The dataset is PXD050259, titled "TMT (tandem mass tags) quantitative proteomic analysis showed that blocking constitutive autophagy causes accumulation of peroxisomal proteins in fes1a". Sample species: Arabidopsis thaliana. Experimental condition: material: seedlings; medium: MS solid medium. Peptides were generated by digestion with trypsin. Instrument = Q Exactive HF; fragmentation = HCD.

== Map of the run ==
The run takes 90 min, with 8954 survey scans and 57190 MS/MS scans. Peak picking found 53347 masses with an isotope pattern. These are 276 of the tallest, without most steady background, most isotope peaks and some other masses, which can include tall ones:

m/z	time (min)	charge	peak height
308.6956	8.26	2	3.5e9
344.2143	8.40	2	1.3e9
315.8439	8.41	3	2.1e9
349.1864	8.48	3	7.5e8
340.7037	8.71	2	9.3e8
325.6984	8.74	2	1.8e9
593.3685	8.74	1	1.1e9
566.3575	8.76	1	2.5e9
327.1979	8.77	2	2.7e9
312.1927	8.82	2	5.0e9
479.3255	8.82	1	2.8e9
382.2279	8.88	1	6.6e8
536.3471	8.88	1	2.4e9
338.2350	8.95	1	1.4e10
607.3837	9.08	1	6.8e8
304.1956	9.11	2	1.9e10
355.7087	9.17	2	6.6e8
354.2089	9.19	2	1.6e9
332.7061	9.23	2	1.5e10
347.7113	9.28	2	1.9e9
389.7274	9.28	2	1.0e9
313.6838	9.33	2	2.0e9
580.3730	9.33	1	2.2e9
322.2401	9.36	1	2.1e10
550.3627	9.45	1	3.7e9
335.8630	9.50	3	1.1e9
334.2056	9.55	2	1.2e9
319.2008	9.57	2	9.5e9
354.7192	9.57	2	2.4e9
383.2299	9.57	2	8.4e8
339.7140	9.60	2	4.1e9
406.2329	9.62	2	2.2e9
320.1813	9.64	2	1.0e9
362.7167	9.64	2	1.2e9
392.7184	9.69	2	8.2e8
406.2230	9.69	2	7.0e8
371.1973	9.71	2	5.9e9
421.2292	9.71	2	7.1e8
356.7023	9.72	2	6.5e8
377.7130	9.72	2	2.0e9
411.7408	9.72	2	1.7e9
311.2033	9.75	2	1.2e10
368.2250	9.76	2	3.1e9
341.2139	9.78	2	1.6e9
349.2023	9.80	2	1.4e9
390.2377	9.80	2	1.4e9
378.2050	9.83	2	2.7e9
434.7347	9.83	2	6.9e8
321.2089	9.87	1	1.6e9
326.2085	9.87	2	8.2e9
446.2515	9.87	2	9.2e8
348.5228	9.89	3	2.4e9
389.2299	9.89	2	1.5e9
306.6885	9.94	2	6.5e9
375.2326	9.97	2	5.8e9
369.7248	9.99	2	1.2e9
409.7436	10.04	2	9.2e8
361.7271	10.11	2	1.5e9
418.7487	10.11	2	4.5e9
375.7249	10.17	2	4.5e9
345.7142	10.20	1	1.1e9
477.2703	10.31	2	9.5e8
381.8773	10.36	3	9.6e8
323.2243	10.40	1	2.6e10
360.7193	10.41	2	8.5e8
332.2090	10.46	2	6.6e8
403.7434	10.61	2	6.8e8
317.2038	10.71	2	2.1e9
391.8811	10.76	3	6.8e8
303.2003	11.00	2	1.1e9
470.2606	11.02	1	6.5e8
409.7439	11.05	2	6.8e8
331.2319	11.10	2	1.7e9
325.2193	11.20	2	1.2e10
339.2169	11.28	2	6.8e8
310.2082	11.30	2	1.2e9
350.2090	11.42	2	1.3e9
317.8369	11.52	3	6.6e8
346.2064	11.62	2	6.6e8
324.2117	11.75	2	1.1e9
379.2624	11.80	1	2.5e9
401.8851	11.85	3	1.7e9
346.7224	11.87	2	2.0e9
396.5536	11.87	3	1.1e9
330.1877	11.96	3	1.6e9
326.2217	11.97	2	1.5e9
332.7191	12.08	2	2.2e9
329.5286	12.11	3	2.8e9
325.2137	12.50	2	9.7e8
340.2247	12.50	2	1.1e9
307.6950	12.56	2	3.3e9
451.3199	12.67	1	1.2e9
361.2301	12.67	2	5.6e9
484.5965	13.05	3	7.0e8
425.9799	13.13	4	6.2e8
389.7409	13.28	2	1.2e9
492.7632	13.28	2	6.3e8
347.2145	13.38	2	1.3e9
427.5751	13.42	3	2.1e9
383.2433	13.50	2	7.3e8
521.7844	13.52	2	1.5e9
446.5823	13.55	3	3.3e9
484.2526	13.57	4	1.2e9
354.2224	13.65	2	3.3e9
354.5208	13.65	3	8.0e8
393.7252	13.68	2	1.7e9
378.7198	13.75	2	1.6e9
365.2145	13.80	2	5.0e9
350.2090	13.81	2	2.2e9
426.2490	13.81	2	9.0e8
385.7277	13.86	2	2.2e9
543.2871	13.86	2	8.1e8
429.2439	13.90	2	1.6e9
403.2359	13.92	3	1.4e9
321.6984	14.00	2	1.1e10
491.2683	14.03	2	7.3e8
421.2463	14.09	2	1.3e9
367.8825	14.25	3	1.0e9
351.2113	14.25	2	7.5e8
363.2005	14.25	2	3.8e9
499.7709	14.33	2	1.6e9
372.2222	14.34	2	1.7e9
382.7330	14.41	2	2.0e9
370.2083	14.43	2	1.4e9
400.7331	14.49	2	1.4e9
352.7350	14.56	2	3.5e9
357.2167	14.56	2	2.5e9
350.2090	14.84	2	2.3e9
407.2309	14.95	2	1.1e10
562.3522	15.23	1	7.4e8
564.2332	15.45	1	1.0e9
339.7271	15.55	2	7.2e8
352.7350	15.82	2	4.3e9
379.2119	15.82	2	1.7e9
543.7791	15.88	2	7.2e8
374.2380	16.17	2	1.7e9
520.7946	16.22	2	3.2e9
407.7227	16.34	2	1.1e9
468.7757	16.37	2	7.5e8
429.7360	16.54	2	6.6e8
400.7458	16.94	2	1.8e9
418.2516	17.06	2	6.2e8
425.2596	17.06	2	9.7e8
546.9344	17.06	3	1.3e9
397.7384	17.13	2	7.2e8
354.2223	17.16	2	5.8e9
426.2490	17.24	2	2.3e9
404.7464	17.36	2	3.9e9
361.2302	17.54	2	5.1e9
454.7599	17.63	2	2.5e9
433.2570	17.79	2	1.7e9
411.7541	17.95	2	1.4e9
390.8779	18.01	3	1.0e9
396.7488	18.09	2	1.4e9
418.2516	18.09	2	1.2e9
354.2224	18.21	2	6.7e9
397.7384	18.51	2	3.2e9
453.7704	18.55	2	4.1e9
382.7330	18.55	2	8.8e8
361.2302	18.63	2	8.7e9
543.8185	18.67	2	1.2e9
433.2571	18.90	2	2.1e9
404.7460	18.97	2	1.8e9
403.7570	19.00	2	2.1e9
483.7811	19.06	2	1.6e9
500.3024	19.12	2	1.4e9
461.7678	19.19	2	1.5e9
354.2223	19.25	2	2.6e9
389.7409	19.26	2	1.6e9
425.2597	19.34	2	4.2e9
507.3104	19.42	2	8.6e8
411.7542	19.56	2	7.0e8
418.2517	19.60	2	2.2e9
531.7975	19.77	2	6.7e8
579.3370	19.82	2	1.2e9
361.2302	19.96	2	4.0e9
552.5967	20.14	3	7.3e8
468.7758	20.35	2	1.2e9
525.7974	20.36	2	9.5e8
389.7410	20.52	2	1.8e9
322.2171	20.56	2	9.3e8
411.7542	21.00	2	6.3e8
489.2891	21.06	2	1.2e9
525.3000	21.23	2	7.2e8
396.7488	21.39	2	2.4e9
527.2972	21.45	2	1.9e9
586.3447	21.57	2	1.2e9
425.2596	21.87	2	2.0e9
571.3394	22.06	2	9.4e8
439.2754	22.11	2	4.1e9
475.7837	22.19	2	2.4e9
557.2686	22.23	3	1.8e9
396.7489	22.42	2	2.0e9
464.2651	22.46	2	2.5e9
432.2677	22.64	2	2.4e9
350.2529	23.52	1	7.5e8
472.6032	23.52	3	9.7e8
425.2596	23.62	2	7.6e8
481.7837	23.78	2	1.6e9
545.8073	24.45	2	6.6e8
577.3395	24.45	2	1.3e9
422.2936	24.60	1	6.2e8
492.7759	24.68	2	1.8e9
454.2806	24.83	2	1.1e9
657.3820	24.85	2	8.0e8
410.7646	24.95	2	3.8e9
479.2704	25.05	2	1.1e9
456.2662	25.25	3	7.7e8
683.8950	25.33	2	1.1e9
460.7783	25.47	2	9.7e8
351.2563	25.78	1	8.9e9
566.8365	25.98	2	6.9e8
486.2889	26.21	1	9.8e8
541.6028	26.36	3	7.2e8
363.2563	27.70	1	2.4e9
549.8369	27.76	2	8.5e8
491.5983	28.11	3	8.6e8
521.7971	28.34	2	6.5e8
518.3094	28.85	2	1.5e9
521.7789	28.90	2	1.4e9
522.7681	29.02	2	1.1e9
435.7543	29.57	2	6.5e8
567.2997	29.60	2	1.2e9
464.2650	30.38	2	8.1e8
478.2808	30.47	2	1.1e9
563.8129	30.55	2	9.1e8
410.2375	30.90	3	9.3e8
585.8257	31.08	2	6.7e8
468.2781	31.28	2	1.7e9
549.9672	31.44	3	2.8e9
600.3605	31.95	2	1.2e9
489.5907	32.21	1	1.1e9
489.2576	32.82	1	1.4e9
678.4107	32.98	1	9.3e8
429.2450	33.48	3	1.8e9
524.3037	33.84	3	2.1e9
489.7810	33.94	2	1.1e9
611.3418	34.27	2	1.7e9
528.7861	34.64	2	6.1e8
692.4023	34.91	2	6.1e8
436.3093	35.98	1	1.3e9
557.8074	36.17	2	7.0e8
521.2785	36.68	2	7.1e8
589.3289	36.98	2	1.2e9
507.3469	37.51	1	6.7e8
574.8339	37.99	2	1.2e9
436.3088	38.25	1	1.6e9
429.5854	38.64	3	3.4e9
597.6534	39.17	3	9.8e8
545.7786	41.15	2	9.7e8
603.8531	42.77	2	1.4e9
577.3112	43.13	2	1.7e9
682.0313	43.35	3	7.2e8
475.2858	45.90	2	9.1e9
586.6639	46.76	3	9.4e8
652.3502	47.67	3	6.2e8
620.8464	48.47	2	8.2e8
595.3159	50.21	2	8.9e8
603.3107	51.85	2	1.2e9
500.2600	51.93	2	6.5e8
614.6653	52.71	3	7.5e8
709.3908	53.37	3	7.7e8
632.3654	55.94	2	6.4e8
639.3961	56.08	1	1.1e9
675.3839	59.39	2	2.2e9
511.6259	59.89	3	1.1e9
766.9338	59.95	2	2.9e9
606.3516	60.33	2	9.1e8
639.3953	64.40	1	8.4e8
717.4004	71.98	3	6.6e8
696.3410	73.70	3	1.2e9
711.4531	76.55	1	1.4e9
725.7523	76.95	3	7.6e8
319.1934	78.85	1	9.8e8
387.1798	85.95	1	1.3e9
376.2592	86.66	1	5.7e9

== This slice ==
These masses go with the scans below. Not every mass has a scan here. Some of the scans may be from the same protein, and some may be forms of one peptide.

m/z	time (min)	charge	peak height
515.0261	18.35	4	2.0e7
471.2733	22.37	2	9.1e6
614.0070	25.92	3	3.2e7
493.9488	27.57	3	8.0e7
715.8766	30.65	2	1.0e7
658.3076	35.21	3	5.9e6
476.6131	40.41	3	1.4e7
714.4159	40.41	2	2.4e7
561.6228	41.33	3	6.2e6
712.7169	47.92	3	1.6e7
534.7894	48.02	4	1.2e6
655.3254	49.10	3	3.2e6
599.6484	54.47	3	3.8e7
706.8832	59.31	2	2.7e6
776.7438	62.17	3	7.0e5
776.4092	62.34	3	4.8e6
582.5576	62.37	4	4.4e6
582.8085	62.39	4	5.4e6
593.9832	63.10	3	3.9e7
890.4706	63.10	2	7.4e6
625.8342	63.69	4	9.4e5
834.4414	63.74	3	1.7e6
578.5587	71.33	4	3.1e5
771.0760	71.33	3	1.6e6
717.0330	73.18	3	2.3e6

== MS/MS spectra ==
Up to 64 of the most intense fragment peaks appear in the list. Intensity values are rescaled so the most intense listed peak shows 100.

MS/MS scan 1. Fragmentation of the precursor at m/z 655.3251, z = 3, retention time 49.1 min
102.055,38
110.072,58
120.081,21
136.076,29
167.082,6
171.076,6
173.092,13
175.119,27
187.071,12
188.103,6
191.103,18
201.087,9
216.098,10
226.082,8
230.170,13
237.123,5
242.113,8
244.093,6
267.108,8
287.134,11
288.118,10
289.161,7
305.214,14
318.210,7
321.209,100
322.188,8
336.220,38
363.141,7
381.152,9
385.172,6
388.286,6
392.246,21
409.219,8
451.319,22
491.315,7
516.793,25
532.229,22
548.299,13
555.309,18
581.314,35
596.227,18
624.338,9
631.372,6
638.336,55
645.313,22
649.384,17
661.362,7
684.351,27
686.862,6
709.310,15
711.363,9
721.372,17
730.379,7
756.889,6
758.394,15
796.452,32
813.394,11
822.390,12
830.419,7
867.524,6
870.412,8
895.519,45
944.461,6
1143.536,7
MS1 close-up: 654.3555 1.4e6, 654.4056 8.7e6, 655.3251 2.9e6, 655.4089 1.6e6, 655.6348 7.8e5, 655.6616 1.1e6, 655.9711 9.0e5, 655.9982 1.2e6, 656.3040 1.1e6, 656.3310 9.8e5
ID: [+304.2071]-SVGTFVHENPSAENTA (99%)
Ion assignments: {"102.06": "Imm-E", "110.07": "Imm-H", "120.08": "Imm-F", "173.09": "y2-H2O", "191.10": "y2", "287.13": "y3-H2O", "288.12": "y3-NH3", "305.21": "cleaved tag", "363.14": "internal HEN-H2O", "381.15": "internal HEN", "385.17": "internal PSAE", "392.25": "b1", "491.32": "b2", "516.79": "b7++", "581.31": "b8++", "631.37": "b4-H2O", "638.34": "b9++", "649.38": "b4", "686.86": "b10++", "721.37": "b11-H2O++", "730.38": "b11++", "756.89": "b12-H2O++", "796.45": "b5", "830.42": "b13++", "867.52": "a6", "895.52": "b6"}

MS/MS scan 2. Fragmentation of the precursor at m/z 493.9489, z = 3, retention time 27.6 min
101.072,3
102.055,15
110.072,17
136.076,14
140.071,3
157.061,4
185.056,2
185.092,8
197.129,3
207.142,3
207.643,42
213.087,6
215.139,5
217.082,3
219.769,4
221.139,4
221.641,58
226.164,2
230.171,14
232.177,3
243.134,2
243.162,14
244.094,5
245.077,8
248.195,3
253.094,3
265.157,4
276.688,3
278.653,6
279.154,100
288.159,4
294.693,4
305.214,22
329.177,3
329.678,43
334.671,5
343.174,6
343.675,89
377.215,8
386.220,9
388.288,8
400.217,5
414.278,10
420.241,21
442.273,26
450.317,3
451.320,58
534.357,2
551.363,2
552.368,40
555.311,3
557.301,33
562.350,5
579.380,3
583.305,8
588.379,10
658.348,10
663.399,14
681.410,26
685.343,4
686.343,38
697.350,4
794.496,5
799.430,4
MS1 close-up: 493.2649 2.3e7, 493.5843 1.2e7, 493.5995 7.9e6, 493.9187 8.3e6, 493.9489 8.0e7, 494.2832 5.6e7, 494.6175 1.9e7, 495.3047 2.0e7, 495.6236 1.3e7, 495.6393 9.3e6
ID: [+304.2071]-HDEIETK[+304.2071] (99%)
Ion assignments: {"102.06": "Imm-E", "110.07": "Imm-H", "215.14": "internal EI-CO", "217.08": "internal DE-CO", "221.64": "b1++", "226.16": "y1++", "243.13": "internal EI", "245.08": "internal DE", "276.69": "y2++", "279.15": "b2++", "305.21": "cleaved tag", "334.67": "b3-H2O++", "343.68": "b3++", "400.22": "b4++", "414.28": "a1", "442.27": "b1", "451.32": "y1", "534.36": "y2-H2O", "552.37": "y2", "557.30": "b2", "658.35": "a3", "663.40": "y3-H2O", "681.41": "y3", "686.34": "b3", "794.50": "y4", "799.43": "b4"}

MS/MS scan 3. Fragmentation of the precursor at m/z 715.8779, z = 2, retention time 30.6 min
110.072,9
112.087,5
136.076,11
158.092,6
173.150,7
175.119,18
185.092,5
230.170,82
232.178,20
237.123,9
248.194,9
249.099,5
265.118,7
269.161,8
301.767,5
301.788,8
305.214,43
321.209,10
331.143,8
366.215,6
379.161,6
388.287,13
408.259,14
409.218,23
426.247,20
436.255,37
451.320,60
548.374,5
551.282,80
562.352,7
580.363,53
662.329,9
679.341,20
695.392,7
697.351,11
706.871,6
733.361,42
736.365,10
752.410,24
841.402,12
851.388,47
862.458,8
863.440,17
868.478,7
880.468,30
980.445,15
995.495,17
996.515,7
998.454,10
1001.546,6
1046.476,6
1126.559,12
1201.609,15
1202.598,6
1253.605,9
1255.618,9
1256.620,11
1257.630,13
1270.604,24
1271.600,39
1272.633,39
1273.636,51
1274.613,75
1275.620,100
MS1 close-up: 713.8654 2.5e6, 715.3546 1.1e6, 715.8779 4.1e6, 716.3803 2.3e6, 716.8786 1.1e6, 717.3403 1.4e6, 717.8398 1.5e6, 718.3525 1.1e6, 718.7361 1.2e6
ID: [+304.2071]-MDQGDEK[+304.2071] (99%)
Ion assignments: {"305.21": "cleaved tag", "408.26": "a1", "436.26": "b1", "451.32": "y1", "551.28": "b2", "562.35": "y2-H2O", "580.36": "y2", "679.34": "b3", "695.39": "y3", "706.87": "prec-H2O++", "736.37": "b4", "752.41": "y4", "851.39": "b5", "862.46": "y5-H2O", "863.44": "y5-NH3", "880.47": "y5", "995.50": "y6"}

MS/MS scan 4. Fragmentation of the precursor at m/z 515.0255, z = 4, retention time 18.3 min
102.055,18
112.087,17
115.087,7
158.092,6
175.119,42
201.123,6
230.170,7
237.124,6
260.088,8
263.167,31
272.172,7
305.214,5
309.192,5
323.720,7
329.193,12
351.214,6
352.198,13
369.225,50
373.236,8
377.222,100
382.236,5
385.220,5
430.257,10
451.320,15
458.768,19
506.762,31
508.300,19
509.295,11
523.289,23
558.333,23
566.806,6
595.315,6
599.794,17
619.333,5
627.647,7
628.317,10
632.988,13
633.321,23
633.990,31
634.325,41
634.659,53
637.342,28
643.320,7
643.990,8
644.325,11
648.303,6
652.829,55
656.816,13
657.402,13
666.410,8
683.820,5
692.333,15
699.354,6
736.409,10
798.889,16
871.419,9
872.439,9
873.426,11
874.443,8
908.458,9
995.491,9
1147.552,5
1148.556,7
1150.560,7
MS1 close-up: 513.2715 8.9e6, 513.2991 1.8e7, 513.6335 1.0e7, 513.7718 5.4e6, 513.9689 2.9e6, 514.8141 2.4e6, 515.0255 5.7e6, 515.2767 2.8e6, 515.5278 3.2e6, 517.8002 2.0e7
ID: [+304.2071]-RGGVANGESGDVERPPR (99%)
Ion assignments: {"102.06": "Imm-E", "112.09": "Imm-R-NH3", "158.09": "y1-NH3", "175.12": "y1", "260.09": "internal SGD", "263.17": "y4++", "272.17": "y2", "305.21": "cleaved tag", "351.21": "y3-H2O", "352.20": "y3-NH3", "369.23": "y3", "373.24": "b5++", "377.22": "y6++", "385.22": "internal VER", "430.26": "b6++", "458.77": "b7++", "506.76": "y9++", "508.30": "y4-NH3", "523.29": "b8++", "558.33": "b3-NH3", "566.81": "b9++", "595.32": "b10++", "599.79": "y11++", "637.34": "y5-NH3", "648.30": "y12-NH3++", "652.83": "b11++", "656.82": "y12++", "657.40": "b4-NH3", "683.82": "y13-NH3++", "692.33": "y13++", "736.41": "y6-NH3", "798.89": "y16++", "908.46": "y8-NH3", "995.49": "y9-NH3"}

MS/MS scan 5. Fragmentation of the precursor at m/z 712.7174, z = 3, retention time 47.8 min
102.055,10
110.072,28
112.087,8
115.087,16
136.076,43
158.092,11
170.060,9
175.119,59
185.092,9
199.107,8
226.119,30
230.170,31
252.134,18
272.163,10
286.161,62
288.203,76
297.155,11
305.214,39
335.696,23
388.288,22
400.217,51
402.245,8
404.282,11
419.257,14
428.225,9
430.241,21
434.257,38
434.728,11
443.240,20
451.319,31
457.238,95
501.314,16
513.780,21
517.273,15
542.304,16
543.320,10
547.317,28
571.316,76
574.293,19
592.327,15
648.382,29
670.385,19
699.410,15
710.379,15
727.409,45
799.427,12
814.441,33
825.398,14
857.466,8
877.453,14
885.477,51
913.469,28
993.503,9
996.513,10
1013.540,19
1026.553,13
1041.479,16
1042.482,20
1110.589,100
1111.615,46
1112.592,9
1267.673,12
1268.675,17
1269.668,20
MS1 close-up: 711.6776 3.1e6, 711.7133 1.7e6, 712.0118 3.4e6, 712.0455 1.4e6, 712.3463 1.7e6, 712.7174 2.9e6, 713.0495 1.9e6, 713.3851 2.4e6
ID: [+304.2071]-EHVENLPQASPEVGGLR (99%)
Ion assignments: {"102.06": "Imm-E", "110.07": "Imm-H", "112.09": "Imm-R-NH3", "158.09": "y1-NH3", "175.12": "y1", "185.09": "internal SP", "226.12": "internal PQ", "286.16": "b2++", "288.20": "y2", "297.16": "internal PQA", "305.21": "cleaved tag", "335.70": "b3++", "400.22": "b4++", "402.25": "y4", "434.26": "b1", "434.73": "y9-NH3++", "443.24": "y9++", "457.24": "b5++", "501.31": "y5", "513.78": "b6++", "543.32": "a2", "571.32": "b2", "670.39": "b3", "710.38": "y7-NH3", "727.41": "y7", "799.43": "b4", "814.44": "y8", "885.48": "y9", "913.47": "b5", "996.51": "y10-NH3", "1013.54": "y10", "1026.55": "b6", "1110.59": "y11"}

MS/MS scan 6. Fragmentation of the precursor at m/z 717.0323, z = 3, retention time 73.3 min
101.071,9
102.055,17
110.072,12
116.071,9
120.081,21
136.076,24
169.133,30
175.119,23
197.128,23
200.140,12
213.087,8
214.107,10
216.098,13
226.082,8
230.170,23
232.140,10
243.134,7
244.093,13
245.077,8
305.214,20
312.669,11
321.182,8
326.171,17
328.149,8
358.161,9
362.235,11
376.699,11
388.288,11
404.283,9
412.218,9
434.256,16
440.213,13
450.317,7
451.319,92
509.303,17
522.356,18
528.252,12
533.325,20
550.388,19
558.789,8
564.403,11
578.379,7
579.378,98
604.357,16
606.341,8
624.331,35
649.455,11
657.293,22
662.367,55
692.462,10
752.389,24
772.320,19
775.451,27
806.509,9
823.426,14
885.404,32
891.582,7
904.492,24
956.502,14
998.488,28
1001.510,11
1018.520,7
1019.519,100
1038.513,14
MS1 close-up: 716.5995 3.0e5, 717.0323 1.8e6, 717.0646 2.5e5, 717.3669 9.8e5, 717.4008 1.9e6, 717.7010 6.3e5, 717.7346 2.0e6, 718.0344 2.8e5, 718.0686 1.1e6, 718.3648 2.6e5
ID: [+304.2071]-GFDQATNIILDESHER (99%)
Ion assignments: {"101.07": "Imm-Q", "102.06": "Imm-E", "110.07": "Imm-H", "120.08": "Imm-F", "175.12": "y1", "305.21": "cleaved tag", "358.16": "internal LDE", "362.24": "b1", "509.30": "b2", "528.25": "y4", "624.33": "b3", "657.29": "y5", "752.39": "b4", "772.32": "y6", "823.43": "b5", "885.40": "y7", "998.49": "y8", "1038.51": "b7"}
Likely interfering peptide: [+304.2071]-EVELEDPVENIGAK[+304.2071] [z=3] - y1 451.32, y2 522.36, b2 533.33, y3 579.38, b3 662.37, y4 692.46, b4 775.45, y5 806.51, b5 904.49, b6 1019.52

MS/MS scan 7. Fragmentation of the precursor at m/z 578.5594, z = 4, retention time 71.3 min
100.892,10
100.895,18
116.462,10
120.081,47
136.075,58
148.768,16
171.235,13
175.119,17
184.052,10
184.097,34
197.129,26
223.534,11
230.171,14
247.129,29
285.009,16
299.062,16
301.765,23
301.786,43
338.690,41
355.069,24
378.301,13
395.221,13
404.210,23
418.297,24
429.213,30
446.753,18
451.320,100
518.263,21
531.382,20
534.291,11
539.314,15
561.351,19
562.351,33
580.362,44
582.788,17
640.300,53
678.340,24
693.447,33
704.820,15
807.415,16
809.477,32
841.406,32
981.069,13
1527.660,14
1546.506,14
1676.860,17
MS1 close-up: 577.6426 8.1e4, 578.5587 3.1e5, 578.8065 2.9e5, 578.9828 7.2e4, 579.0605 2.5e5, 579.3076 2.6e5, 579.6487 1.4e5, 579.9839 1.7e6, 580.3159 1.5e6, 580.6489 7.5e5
ID: [+304.2071]-AYHMIDEDEPLLEK[+304.2071] (99%)
Ion assignments: {"136.08": "Imm-Y", "338.69": "b3++", "404.21": "b4++", "451.32": "y1", "518.26": "b6++", "539.31": "b2", "562.35": "y2-H2O", "580.36": "y2", "582.79": "b7++", "640.30": "b8++", "693.45": "y3", "704.82": "b9++", "807.42": "b4"}

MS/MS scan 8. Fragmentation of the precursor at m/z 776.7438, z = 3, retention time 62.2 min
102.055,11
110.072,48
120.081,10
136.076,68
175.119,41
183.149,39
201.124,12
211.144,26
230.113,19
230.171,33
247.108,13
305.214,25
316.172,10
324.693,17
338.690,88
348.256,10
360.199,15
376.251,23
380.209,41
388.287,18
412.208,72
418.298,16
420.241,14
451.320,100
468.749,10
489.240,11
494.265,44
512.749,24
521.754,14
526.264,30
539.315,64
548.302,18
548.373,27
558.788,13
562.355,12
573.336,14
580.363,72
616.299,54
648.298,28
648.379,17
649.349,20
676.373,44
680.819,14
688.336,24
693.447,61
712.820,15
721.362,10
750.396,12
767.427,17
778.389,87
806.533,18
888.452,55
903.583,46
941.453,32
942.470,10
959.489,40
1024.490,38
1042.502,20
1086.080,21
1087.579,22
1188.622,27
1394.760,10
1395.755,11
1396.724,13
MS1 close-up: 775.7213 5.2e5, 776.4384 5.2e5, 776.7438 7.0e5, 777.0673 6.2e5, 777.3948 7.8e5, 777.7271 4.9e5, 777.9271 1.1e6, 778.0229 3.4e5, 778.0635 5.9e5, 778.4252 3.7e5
ID: [+304.2071]-AYHM[+15.9949]IDEDEPLLEK[+304.2071] picked at isotope +1 (99%)
Ion assignments: {"102.06": "Imm-E", "110.07": "Imm-H", "136.08": "Imm-Y", "183.15": "internal PL-CO", "211.14": "internal PL", "305.21": "cleaved tag", "338.69": "b3++", "348.26": "a1", "376.25": "b1", "412.21": "b4++", "451.32": "y1", "468.75": "b5++", "526.26": "b6++", "539.32": "b2", "562.36": "y2-H2O", "580.36": "y2", "648.30": "b8++", "648.38": "a3", "676.37": "b3", "693.45": "y3", "712.82": "b9++", "806.53": "y4", "903.58": "y5"}

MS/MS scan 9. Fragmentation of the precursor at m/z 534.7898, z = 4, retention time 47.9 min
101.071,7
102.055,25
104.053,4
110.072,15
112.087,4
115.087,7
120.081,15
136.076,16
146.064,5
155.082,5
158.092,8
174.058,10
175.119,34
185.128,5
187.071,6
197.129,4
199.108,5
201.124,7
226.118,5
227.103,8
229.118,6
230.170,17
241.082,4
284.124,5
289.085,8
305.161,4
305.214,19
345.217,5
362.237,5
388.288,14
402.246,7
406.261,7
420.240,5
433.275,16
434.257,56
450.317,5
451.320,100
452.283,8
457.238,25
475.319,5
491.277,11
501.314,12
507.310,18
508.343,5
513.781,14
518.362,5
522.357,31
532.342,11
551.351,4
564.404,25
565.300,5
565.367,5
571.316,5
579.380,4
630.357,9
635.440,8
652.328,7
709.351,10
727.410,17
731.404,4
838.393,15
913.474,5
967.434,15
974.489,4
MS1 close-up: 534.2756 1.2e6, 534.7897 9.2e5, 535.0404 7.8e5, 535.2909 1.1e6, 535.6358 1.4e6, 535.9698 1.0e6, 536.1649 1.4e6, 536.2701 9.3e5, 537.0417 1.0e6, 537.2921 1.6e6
The same neutral mass as scan 5, at another charge and at about the same time. The peaks in common include that scan's b2, b5, b5++, b6++, y1, y4, y5 and y7.
ID: [+304.2071]-EHVENLPQASPEVGGLR (99%)
Ion assignments: {"101.07": "Imm-Q", "102.06": "Imm-E", "110.07": "Imm-H", "112.09": "Imm-R-NH3", "158.09": "y1-NH3", "175.12": "y1", "305.21": "cleaved tag", "402.25": "y4", "406.26": "a1", "434.26": "b1", "457.24": "b5++", "501.31": "y5", "513.78": "b6++", "571.32": "b2", "630.36": "y6", "727.41": "y7", "913.47": "b5"}

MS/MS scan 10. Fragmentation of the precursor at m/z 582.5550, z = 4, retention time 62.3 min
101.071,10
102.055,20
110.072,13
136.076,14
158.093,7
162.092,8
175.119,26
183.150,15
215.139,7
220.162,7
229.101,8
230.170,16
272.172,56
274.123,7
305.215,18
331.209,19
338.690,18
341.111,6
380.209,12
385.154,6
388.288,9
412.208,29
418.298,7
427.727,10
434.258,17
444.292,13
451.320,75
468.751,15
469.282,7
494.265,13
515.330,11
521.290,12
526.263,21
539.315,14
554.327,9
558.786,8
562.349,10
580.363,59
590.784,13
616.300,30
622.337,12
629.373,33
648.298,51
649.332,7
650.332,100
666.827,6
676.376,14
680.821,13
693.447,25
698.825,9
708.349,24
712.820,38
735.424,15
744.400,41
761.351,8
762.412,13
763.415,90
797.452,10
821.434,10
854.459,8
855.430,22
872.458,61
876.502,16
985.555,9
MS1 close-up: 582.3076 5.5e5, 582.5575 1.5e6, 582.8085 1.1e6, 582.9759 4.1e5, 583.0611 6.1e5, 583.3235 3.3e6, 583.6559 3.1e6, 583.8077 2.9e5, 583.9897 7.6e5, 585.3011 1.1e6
Compared with scan 7, this peptide measures about 15.98 Da heavier. The peaks in common include that scan's b2, b3++, y1, y2 and y3. Shifted by that mass, divided by the ion's charge: that scan's b4++ to 412.21, b6++ to 526.26, b7++ to 590.78, b8++ to 648.30, b9++ to 712.82.
ID: [+304.2071]-AYHM[+15.9949]IDEDEPLLEK[+304.2071] (99%)
Ion assignments: {"102.06": "Imm-E", "110.07": "Imm-H", "136.08": "Imm-Y", "305.22": "cleaved tag", "338.69": "b3++", "412.21": "b4++", "451.32": "y1", "468.75": "b5++", "526.26": "b6++", "539.32": "b2", "562.35": "y2-H2O", "580.36": "y2", "590.78": "b7++", "648.30": "b8++", "676.38": "b3", "693.45": "y3", "712.82": "b9++", "744.40": "y10-NH3++", "761.35": "b10++"}
Likely interfering peptide: [+304.2071]-ESELIQDNALGVR [z=3] - y1 175.12, y3 331.21, y4 444.29, y5 515.33, b2 521.29, y6 629.37, b3 650.33, b4 763.42, y8 872.46, b5 876.50

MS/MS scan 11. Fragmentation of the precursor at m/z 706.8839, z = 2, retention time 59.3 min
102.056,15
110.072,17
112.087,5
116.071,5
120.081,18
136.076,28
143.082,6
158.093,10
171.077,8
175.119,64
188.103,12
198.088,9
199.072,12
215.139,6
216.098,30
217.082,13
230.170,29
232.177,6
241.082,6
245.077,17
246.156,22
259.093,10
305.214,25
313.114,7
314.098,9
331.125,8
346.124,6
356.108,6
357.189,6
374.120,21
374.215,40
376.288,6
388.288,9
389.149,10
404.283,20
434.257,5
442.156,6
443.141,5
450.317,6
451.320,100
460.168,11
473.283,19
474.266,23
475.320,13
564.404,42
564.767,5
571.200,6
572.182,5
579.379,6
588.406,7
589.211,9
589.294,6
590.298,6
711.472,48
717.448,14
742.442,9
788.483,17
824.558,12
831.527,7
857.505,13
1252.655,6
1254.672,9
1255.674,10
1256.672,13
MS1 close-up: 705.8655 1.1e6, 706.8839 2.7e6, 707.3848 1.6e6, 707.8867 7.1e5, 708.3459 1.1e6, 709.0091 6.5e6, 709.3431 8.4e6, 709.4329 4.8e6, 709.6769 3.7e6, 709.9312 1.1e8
ID: NTDEEIFIK[+304.2071] (99%)
Ion assignments: {"102.06": "Imm-E", "120.08": "Imm-F", "188.10": "a2", "198.09": "b2-H2O", "199.07": "b2-NH3", "216.10": "b2", "305.21": "cleaved tag", "313.11": "b3-H2O", "314.10": "b3-NH3", "331.13": "b3", "346.12": "internal TDE", "356.11": "internal DEE-H2O", "374.12": "internal DEE", "442.16": "b4-H2O", "443.14": "b4-NH3", "451.32": "y1", "460.17": "b4", "564.40": "y2", "571.20": "b5-H2O", "572.18": "b5-NH3", "589.21": "b5", "711.47": "y3", "824.56": "y4"}

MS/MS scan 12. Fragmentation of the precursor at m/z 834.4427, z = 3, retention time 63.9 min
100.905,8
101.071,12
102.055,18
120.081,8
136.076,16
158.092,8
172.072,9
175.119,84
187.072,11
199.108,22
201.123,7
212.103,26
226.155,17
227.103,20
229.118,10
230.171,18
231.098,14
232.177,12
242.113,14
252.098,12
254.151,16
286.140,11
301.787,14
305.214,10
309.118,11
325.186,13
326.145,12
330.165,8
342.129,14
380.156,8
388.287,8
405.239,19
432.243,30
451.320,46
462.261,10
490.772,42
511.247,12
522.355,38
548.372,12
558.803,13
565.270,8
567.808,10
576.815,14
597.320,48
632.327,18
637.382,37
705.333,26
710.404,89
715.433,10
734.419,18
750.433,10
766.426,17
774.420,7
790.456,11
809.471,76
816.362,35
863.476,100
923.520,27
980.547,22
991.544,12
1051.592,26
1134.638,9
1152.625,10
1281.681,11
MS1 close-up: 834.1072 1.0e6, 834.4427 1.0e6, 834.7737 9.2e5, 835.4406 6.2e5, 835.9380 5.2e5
ID: [+304.2071]-YEIVNGATEVEGAPEDAK[+304.2071] picked at isotope +1 (99%)
Ion assignments: {"102.06": "Imm-E", "136.08": "Imm-Y", "172.07": "internal NG", "187.07": "internal EG", "199.11": "internal PE-CO", "201.12": "internal EV-CO", "227.10": "internal PE", "229.12": "internal EV", "231.10": "internal TE", "286.14": "internal VEG", "305.21": "cleaved tag", "330.17": "internal TEV", "342.13": "internal PED", "432.24": "y5++", "451.32": "y1", "522.36": "y2", "597.32": "b2", "637.38": "y3", "710.40": "b3", "766.43": "y4", "809.47": "b4", "863.48": "y5", "923.52": "b5", "980.55": "b6", "991.54": "y7", "1051.59": "b7", "1152.63": "b8", "1281.68": "b9"}

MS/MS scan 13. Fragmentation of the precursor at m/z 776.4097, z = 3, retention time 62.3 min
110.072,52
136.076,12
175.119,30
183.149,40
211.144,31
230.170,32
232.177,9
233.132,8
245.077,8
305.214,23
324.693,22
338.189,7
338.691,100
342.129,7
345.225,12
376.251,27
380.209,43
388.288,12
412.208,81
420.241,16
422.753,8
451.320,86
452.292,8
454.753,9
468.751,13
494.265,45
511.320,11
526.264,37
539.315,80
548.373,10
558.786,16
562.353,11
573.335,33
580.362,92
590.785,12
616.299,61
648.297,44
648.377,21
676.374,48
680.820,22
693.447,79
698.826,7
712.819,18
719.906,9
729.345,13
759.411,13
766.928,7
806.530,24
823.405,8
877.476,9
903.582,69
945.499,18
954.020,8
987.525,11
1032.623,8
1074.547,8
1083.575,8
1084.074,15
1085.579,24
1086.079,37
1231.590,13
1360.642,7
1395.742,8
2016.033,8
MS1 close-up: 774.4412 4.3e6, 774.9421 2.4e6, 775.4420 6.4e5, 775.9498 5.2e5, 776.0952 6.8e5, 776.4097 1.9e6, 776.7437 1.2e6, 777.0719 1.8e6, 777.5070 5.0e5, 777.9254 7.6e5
Same neutral mass as scan 10, in a different charge state and at about the same time. The peaks in common include scan 10's b5++, b6++, b7++, b8++, b9++, y1, y2 and y3.
ID: [+304.2071]-AYHM[+15.9949]IDEDEPLLEK[+304.2071] (99%)
Ion assignments: {"110.07": "Imm-H", "136.08": "Imm-Y", "183.15": "internal PL-CO", "211.14": "internal PL", "245.08": "internal DE", "305.21": "cleaved tag", "338.69": "b3++", "342.13": "internal DEP", "376.25": "b1", "412.21": "b4++", "451.32": "y1", "452.29": "y5++", "468.75": "b5++", "511.32": "a2", "526.26": "b6++", "539.32": "b2", "562.35": "y2-H2O", "580.36": "y2", "590.79": "b7++", "648.30": "b8++", "648.38": "a3", "676.37": "b3", "693.45": "y3", "712.82": "b9++", "759.41": "b4-CH4SO", "806.53": "y4", "823.41": "b4", "903.58": "y5", "987.53": "b6-CH4SO", "1032.62": "y6", "1231.59": "b8-CH4SO", "1360.64": "b9-CH4SO"}
Likely interfering peptide: [+304.2071]-DAK[+304.2071]ETVEGISDVEAVR [z=3] - y1 175.12, y3 345.23, y5 573.34, y9 945.50, y10 1074.55

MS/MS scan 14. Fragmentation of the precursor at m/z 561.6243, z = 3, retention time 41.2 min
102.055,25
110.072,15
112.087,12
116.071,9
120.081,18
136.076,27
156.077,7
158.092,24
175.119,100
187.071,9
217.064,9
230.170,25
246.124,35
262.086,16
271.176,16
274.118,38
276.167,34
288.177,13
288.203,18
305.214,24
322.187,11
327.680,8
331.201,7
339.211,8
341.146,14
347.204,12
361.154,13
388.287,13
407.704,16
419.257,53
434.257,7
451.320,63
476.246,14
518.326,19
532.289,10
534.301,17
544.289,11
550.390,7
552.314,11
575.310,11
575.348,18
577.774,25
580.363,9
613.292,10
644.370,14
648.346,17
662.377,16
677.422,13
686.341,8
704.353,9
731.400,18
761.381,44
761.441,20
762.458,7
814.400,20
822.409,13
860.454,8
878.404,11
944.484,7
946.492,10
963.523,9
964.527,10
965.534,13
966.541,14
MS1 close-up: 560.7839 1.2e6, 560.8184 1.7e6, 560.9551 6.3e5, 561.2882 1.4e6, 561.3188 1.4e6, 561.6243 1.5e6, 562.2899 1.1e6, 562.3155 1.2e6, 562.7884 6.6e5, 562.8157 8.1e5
ID: [+304.2071]-NVGSC[+57.0215]VGEVETAR picked at isotope +1 (99%)
Ion assignments: {"102.06": "Imm-E", "112.09": "Imm-R-NH3", "158.09": "y1-NH3", "175.12": "y1", "305.21": "cleaved tag", "347.20": "y3", "419.26": "b1", "476.25": "y4", "518.33": "b2", "575.31": "y5", "575.35": "b3", "644.37": "b4-H2O", "662.38": "b4", "686.34": "y6-H2O", "704.35": "y6", "761.38": "y7", "822.41": "b5", "860.45": "y8"}

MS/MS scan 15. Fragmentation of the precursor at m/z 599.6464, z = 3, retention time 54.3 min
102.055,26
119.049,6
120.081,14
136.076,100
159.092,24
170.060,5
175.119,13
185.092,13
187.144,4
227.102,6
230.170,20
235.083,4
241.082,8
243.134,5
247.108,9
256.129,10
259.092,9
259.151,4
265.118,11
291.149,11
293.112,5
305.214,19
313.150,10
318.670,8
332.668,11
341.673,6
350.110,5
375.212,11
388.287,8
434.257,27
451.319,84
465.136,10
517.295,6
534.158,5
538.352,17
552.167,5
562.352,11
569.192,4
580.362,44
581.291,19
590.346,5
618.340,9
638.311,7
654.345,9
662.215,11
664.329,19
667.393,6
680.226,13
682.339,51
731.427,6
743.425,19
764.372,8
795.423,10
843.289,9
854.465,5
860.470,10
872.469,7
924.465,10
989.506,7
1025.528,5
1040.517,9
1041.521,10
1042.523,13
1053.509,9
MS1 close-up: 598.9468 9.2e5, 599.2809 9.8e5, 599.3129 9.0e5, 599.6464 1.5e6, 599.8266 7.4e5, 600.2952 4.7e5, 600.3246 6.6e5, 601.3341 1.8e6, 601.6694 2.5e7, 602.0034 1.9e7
ID: [+304.2071]-EM[+15.9949]TLEEYEK[+304.2071] picked at isotope +1 (99%)
Ion assignments: {"102.06": "Imm-E", "136.08": "Imm-Y", "241.08": "internal EE-H2O", "243.13": "internal LE", "259.09": "internal EE", "265.12": "internal EY-CO", "293.11": "internal EY", "305.21": "cleaved tag", "434.26": "b1", "451.32": "y1", "517.30": "b2-CH4SO", "562.35": "y2-H2O", "580.36": "y2", "581.29": "b2", "618.34": "b3-CH4SO", "654.35": "a3", "664.33": "b3-H2O", "682.34": "b3", "731.43": "b4-CH4SO", "743.43": "y3", "795.42": "b4", "854.47": "y4-H2O", "860.47": "b5-CH4SO", "872.47": "y4", "924.47": "b5", "989.51": "b6-CH4SO", "1053.51": "b6"}

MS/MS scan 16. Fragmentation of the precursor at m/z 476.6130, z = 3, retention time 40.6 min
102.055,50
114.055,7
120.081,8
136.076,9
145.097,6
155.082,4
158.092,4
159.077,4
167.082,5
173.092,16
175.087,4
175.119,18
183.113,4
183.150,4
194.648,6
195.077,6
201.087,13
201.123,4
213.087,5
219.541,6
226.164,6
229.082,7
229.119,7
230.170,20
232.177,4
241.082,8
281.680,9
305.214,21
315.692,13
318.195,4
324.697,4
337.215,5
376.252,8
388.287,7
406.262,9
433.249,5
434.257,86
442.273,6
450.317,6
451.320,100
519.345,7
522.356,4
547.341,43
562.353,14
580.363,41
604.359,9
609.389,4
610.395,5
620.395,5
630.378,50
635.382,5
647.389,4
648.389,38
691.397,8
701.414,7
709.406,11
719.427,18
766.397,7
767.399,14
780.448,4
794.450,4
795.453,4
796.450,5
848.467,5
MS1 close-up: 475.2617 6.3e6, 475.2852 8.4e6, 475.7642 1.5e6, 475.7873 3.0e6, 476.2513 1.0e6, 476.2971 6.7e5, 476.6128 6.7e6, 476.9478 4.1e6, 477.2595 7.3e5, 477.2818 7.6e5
ID: [+304.2071]-ELTAEEK[+304.2071] (98%)
Ion assignments: {"102.06": "Imm-E", "145.10": "internal TA-CO", "155.08": "internal TA-H2O", "173.09": "internal TA", "201.09": "internal AE", "226.16": "y1++", "281.68": "y2-H2O++", "305.21": "cleaved tag", "406.26": "a1", "434.26": "b1", "451.32": "y1", "519.35": "a2", "547.34": "b2", "562.35": "y2-H2O", "580.36": "y2", "620.40": "a3", "630.38": "b3-H2O", "648.39": "b3", "691.40": "y3-H2O", "701.41": "b4-H2O", "709.41": "y3", "719.43": "b4", "780.45": "y4", "848.47": "b5"}

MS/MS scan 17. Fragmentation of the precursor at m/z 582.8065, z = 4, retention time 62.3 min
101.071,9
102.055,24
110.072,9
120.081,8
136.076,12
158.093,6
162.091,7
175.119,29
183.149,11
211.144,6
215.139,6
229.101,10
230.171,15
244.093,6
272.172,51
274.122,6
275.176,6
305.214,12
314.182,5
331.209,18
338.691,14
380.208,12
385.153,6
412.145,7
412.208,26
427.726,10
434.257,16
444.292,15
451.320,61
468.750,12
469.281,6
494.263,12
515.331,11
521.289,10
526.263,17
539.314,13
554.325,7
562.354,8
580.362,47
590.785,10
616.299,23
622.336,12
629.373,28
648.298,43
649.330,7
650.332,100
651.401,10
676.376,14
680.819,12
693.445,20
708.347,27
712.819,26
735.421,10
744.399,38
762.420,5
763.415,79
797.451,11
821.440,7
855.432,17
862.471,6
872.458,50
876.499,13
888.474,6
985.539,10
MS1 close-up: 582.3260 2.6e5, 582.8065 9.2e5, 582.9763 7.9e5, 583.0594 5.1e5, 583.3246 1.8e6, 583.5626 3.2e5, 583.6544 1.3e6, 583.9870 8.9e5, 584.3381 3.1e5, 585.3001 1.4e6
ID: [+304.2071]-AYHM[+15.9949]IDEDEPLLEK[+304.2071] picked at isotope +1 (99%)
Ion assignments: {"102.06": "Imm-E", "110.07": "Imm-H", "136.08": "Imm-Y", "305.21": "cleaved tag", "338.69": "b3++", "412.21": "b4++", "451.32": "y1", "468.75": "b5++", "526.26": "b6++", "539.31": "b2", "562.35": "y2-H2O", "580.36": "y2", "590.79": "b7++", "648.30": "b8++", "676.38": "b3", "693.45": "y3", "712.82": "b9++", "744.40": "y10-NH3++"}

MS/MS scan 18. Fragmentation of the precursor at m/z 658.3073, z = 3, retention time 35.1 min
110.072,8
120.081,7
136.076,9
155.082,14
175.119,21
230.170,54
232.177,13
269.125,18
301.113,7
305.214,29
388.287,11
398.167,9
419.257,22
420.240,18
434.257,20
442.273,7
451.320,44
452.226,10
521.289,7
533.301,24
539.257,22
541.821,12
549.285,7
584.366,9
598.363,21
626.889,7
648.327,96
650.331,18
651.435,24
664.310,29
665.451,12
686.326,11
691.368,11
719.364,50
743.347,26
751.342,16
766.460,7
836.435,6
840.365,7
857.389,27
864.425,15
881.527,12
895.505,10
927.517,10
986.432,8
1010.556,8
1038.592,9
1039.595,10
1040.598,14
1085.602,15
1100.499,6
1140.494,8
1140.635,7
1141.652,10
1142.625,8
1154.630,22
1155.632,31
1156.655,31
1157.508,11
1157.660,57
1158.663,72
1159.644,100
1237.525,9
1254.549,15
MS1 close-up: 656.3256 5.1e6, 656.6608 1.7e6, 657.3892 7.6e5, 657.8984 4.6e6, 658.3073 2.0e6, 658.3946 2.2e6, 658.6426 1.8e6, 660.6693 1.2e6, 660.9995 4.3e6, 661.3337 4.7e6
ID: [+304.2071]-NNDAPGNENGFSGGYR (99%)
Ion assignments: {"120.08": "Imm-F", "136.08": "Imm-Y", "175.12": "y1", "269.13": "internal PGN", "301.11": "internal NDA", "305.21": "cleaved tag", "398.17": "internal NDAP", "419.26": "b1", "452.23": "y4", "533.30": "b2", "539.26": "y5", "648.33": "b3", "686.33": "y6", "691.37": "a4", "719.36": "b4", "743.35": "y7", "840.37": "y8-NH3", "857.39": "y8", "986.43": "y9", "1157.51": "y11", "1237.53": "y12-NH3", "1254.55": "y12"}

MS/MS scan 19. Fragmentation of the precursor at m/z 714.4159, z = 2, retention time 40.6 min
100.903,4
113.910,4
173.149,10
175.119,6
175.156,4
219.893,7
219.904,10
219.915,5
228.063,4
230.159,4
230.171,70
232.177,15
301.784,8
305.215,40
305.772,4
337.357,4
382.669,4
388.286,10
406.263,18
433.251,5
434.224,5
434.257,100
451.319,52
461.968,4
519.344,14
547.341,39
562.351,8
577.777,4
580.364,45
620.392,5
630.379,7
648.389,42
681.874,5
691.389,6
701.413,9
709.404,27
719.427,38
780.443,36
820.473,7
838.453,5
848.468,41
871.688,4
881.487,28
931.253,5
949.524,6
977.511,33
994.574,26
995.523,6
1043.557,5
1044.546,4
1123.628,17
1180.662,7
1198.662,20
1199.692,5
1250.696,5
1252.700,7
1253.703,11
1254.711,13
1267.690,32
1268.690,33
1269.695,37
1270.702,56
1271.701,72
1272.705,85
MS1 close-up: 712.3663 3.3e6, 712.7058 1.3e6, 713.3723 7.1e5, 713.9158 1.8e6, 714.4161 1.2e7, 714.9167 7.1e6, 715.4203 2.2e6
The same neutral mass as scan 16, at another charge and at about the same time. Recurring here: scan 16's b2, b3, b4, b5, y1, y2, y3 and y4.
ID: [+304.2071]-ELTAEEK[+304.2071] (99%)
Ion assignments: {"305.22": "cleaved tag", "406.26": "a1", "434.26": "b1", "451.32": "y1", "519.34": "a2", "547.34": "b2", "562.35": "y2-H2O", "580.36": "y2", "620.39": "a3", "630.38": "b3-H2O", "648.39": "b3", "691.39": "y3-H2O", "701.41": "b4-H2O", "709.40": "y3", "719.43": "b4", "780.44": "y4", "820.47": "a5", "848.47": "b5", "881.49": "y5", "977.51": "b6", "994.57": "y6"}

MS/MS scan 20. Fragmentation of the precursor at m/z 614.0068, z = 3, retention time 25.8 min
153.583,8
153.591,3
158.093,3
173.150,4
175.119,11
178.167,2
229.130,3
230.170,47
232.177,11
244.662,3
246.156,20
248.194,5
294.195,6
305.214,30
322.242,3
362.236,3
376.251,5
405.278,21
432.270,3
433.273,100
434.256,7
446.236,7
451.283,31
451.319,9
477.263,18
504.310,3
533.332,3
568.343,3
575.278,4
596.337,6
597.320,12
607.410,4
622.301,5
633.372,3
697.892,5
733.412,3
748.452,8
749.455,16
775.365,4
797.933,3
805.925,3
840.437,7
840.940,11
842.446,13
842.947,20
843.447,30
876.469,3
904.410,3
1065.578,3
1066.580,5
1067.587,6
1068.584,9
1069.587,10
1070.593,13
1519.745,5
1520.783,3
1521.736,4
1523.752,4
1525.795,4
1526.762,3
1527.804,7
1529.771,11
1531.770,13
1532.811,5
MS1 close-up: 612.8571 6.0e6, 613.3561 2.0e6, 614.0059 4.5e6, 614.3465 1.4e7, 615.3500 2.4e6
ID: [+304.2071]-AQK[+304.2071]EAEEAEAR (90%)
Ion assignments: {"158.09": "y1-NH3", "175.12": "y1", "229.13": "y2-NH3", "246.16": "y2", "305.21": "cleaved tag", "376.25": "b1", "446.24": "y4", "504.31": "b2", "533.33": "b4++", "575.28": "y5", "633.37": "b6++", "697.89": "b7++", "733.41": "b8++", "775.37": "y7", "797.93": "b9++", "904.41": "y8"}

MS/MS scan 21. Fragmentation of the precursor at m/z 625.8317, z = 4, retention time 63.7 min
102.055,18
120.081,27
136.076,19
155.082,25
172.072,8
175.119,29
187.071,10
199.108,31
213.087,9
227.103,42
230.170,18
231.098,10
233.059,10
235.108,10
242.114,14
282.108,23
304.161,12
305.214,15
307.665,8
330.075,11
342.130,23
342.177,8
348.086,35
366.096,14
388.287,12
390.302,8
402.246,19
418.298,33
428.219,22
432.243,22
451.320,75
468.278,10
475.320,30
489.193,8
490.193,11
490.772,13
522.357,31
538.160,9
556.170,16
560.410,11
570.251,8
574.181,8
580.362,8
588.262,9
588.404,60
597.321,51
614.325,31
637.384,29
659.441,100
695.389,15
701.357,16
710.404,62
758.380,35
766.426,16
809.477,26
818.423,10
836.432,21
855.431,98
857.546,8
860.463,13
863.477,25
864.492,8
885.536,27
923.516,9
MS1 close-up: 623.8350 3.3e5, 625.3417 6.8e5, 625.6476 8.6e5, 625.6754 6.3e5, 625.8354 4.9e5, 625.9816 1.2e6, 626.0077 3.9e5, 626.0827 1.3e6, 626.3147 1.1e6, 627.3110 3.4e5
ID: [+304.2071]-YEIVNGATEVEGAPEDAK[+304.2071] (99%)
Ion assignments: {"102.06": "Imm-E", "136.08": "Imm-Y", "305.21": "cleaved tag", "342.13": "internal PED", "342.18": "internal VNGA", "432.24": "y5++", "451.32": "y1", "468.28": "b1", "522.36": "y2", "597.32": "b2", "637.38": "y3", "710.40": "b3", "766.43": "y4", "809.48": "b4", "863.48": "y5", "923.52": "b5"}

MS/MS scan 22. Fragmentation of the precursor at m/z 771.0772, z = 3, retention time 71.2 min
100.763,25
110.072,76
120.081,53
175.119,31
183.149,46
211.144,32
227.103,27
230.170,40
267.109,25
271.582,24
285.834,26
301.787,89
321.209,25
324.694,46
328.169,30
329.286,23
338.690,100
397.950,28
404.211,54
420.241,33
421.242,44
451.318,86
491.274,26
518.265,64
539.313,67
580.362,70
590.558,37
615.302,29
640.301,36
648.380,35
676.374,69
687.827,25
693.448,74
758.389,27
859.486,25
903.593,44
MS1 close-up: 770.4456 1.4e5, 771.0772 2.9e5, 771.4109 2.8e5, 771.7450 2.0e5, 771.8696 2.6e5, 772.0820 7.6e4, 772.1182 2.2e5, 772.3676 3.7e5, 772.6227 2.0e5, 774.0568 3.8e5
Same neutral mass as scan 7, in a different charge state and at about the same time. The peaks in common include scan 7's b2, b3++, b4++, b6++, b8++, y1, y2 and y3.
ID: [+304.2071]-AYHMIDEDEPLLEK[+304.2071] (99%)
Ion assignments: {"110.07": "Imm-H", "183.15": "internal PL-CO", "211.14": "internal PL", "227.10": "internal EP", "338.69": "b3++", "404.21": "b4++", "451.32": "y1", "518.27": "b6++", "539.31": "b2", "580.36": "y2", "640.30": "b8++", "648.38": "a3", "676.37": "b3", "693.45": "y3"}

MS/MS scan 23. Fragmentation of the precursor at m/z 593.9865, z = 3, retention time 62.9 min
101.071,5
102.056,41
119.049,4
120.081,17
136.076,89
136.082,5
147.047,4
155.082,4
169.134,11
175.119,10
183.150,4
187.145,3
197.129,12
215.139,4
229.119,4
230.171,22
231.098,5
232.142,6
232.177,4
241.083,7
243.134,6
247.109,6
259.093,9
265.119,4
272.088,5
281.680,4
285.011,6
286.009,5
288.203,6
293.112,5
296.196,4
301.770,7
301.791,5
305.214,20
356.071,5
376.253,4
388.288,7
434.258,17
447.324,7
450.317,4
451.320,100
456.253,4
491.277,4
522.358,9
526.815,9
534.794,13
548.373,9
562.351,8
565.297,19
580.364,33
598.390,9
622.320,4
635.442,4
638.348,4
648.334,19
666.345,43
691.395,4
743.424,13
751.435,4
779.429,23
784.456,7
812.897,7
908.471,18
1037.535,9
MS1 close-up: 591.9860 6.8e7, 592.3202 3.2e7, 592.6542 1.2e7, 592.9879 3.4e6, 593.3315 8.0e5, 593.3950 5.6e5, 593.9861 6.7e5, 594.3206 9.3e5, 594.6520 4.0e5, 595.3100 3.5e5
ID: [+304.2071]-EMTLEEYEK[+304.2071] (90%)
Ion assignments: {"102.06": "Imm-E", "136.08": "Imm-Y", "187.15": "internal TL-CO", "197.13": "internal TL-H2O", "215.14": "internal TL", "231.10": "internal EE-CO", "241.08": "internal EE-H2O", "243.13": "internal LE", "259.09": "internal EE", "265.12": "internal EY-CO", "281.68": "y2-H2O++", "293.11": "internal EY", "305.21": "cleaved tag", "434.26": "b1", "451.32": "y1", "562.35": "y2-H2O", "565.30": "b2", "580.36": "y2", "638.35": "a3", "648.33": "b3-H2O", "666.35": "b3", "743.42": "y3", "751.44": "a4", "779.43": "b4", "908.47": "b5"}

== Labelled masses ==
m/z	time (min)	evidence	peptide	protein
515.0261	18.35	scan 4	[+304.2071]-RGGVANGESGDVERPPR	RGGC
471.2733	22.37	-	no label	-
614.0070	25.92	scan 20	[+304.2071]-AQK[+304.2071]EAEEAEAR	RGGC
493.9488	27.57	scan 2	[+304.2071]-HDEIETK[+304.2071]	NAP1;3
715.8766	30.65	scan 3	[+304.2071]-MDQGDEK[+304.2071]	NAP1;3
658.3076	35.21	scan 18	[+304.2071]-NNDAPGNENGFSGGYR	RGGC
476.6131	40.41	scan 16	[+304.2071]-ELTAEEK[+304.2071]	RGGC
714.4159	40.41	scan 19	[+304.2071]-ELTAEEK[+304.2071]	RGGC
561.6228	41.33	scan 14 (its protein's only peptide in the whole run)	[+304.2071]-NVGSC[+57.0215]VGEVETAR picked at isotope +1	HEMA1 (rests on one peptide)
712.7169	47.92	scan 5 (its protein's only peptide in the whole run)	[+304.2071]-EHVENLPQASPEVGGLR	HEMA1 (rests on one peptide)
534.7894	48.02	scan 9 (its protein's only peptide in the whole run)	[+304.2071]-EHVENLPQASPEVGGLR	HEMA1 (rests on one peptide)
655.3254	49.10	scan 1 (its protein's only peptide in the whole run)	[+304.2071]-SVGTFVHENPSAENTA	F4D11.190 (rests on one peptide)
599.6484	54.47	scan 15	[+304.2071]-EM[+15.9949]TLEEYEK[+304.2071] picked at isotope +1	RGGC (or a close relative)
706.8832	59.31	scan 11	NTDEEIFIK[+304.2071]	RGGC
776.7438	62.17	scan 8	[+304.2071]-AYHM[+15.9949]IDEDEPLLEK[+304.2071] picked at isotope +1	NAP1;3
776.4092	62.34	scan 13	[+304.2071]-AYHM[+15.9949]IDEDEPLLEK[+304.2071]	NAP1;3
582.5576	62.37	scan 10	[+304.2071]-AYHM[+15.9949]IDEDEPLLEK[+304.2071]	NAP1;3
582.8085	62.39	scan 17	[+304.2071]-AYHM[+15.9949]IDEDEPLLEK[+304.2071] picked at isotope +1	NAP1;3
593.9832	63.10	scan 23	[+304.2071]-EMTLEEYEK[+304.2071]	RGGC (or a close relative)
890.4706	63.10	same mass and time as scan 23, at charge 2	[+304.2071]-EMTLEEYEK[+304.2071]	RGGC (or a close relative)
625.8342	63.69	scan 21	[+304.2071]-YEIVNGATEVEGAPEDAK[+304.2071]	NAP1;3
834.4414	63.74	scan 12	[+304.2071]-YEIVNGATEVEGAPEDAK[+304.2071] picked at isotope +1	NAP1;3
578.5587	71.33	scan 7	[+304.2071]-AYHMIDEDEPLLEK[+304.2071]	NAP1;3
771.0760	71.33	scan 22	[+304.2071]-AYHMIDEDEPLLEK[+304.2071]	NAP1;3
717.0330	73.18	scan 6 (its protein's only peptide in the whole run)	[+304.2071]-GFDQATNIILDESHER	LSM8 (rests on one peptide)

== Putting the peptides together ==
- Scans 2, 3, 7, 8, 10, 12, 13, 17, 21 and 22: 4 peptides of Nucleosome assembly protein 1;3 (NAP1;3, Q94K07). These scans cover residues 65-71, 95-119 and 189-202 of its 374 residues.
- Scans 4, 11, 15, 16, 18, 19, 20 and 23: 6 peptides of RGG repeats nuclear RNA binding protein C (RGGC, Q9LVT8). These scans cover residues 89-104, 133-149, 212-238 and 273-281 of its 357 residues. 1 of the peptides could also come from a close relative.
- Scans 5, 9 and 14: 2 peptides of Glutamyl-tRNA reductase 1, chloroplastic (HEMA1, P42804). These scans cover residues 359-375 and 385-397 of its 543 residues.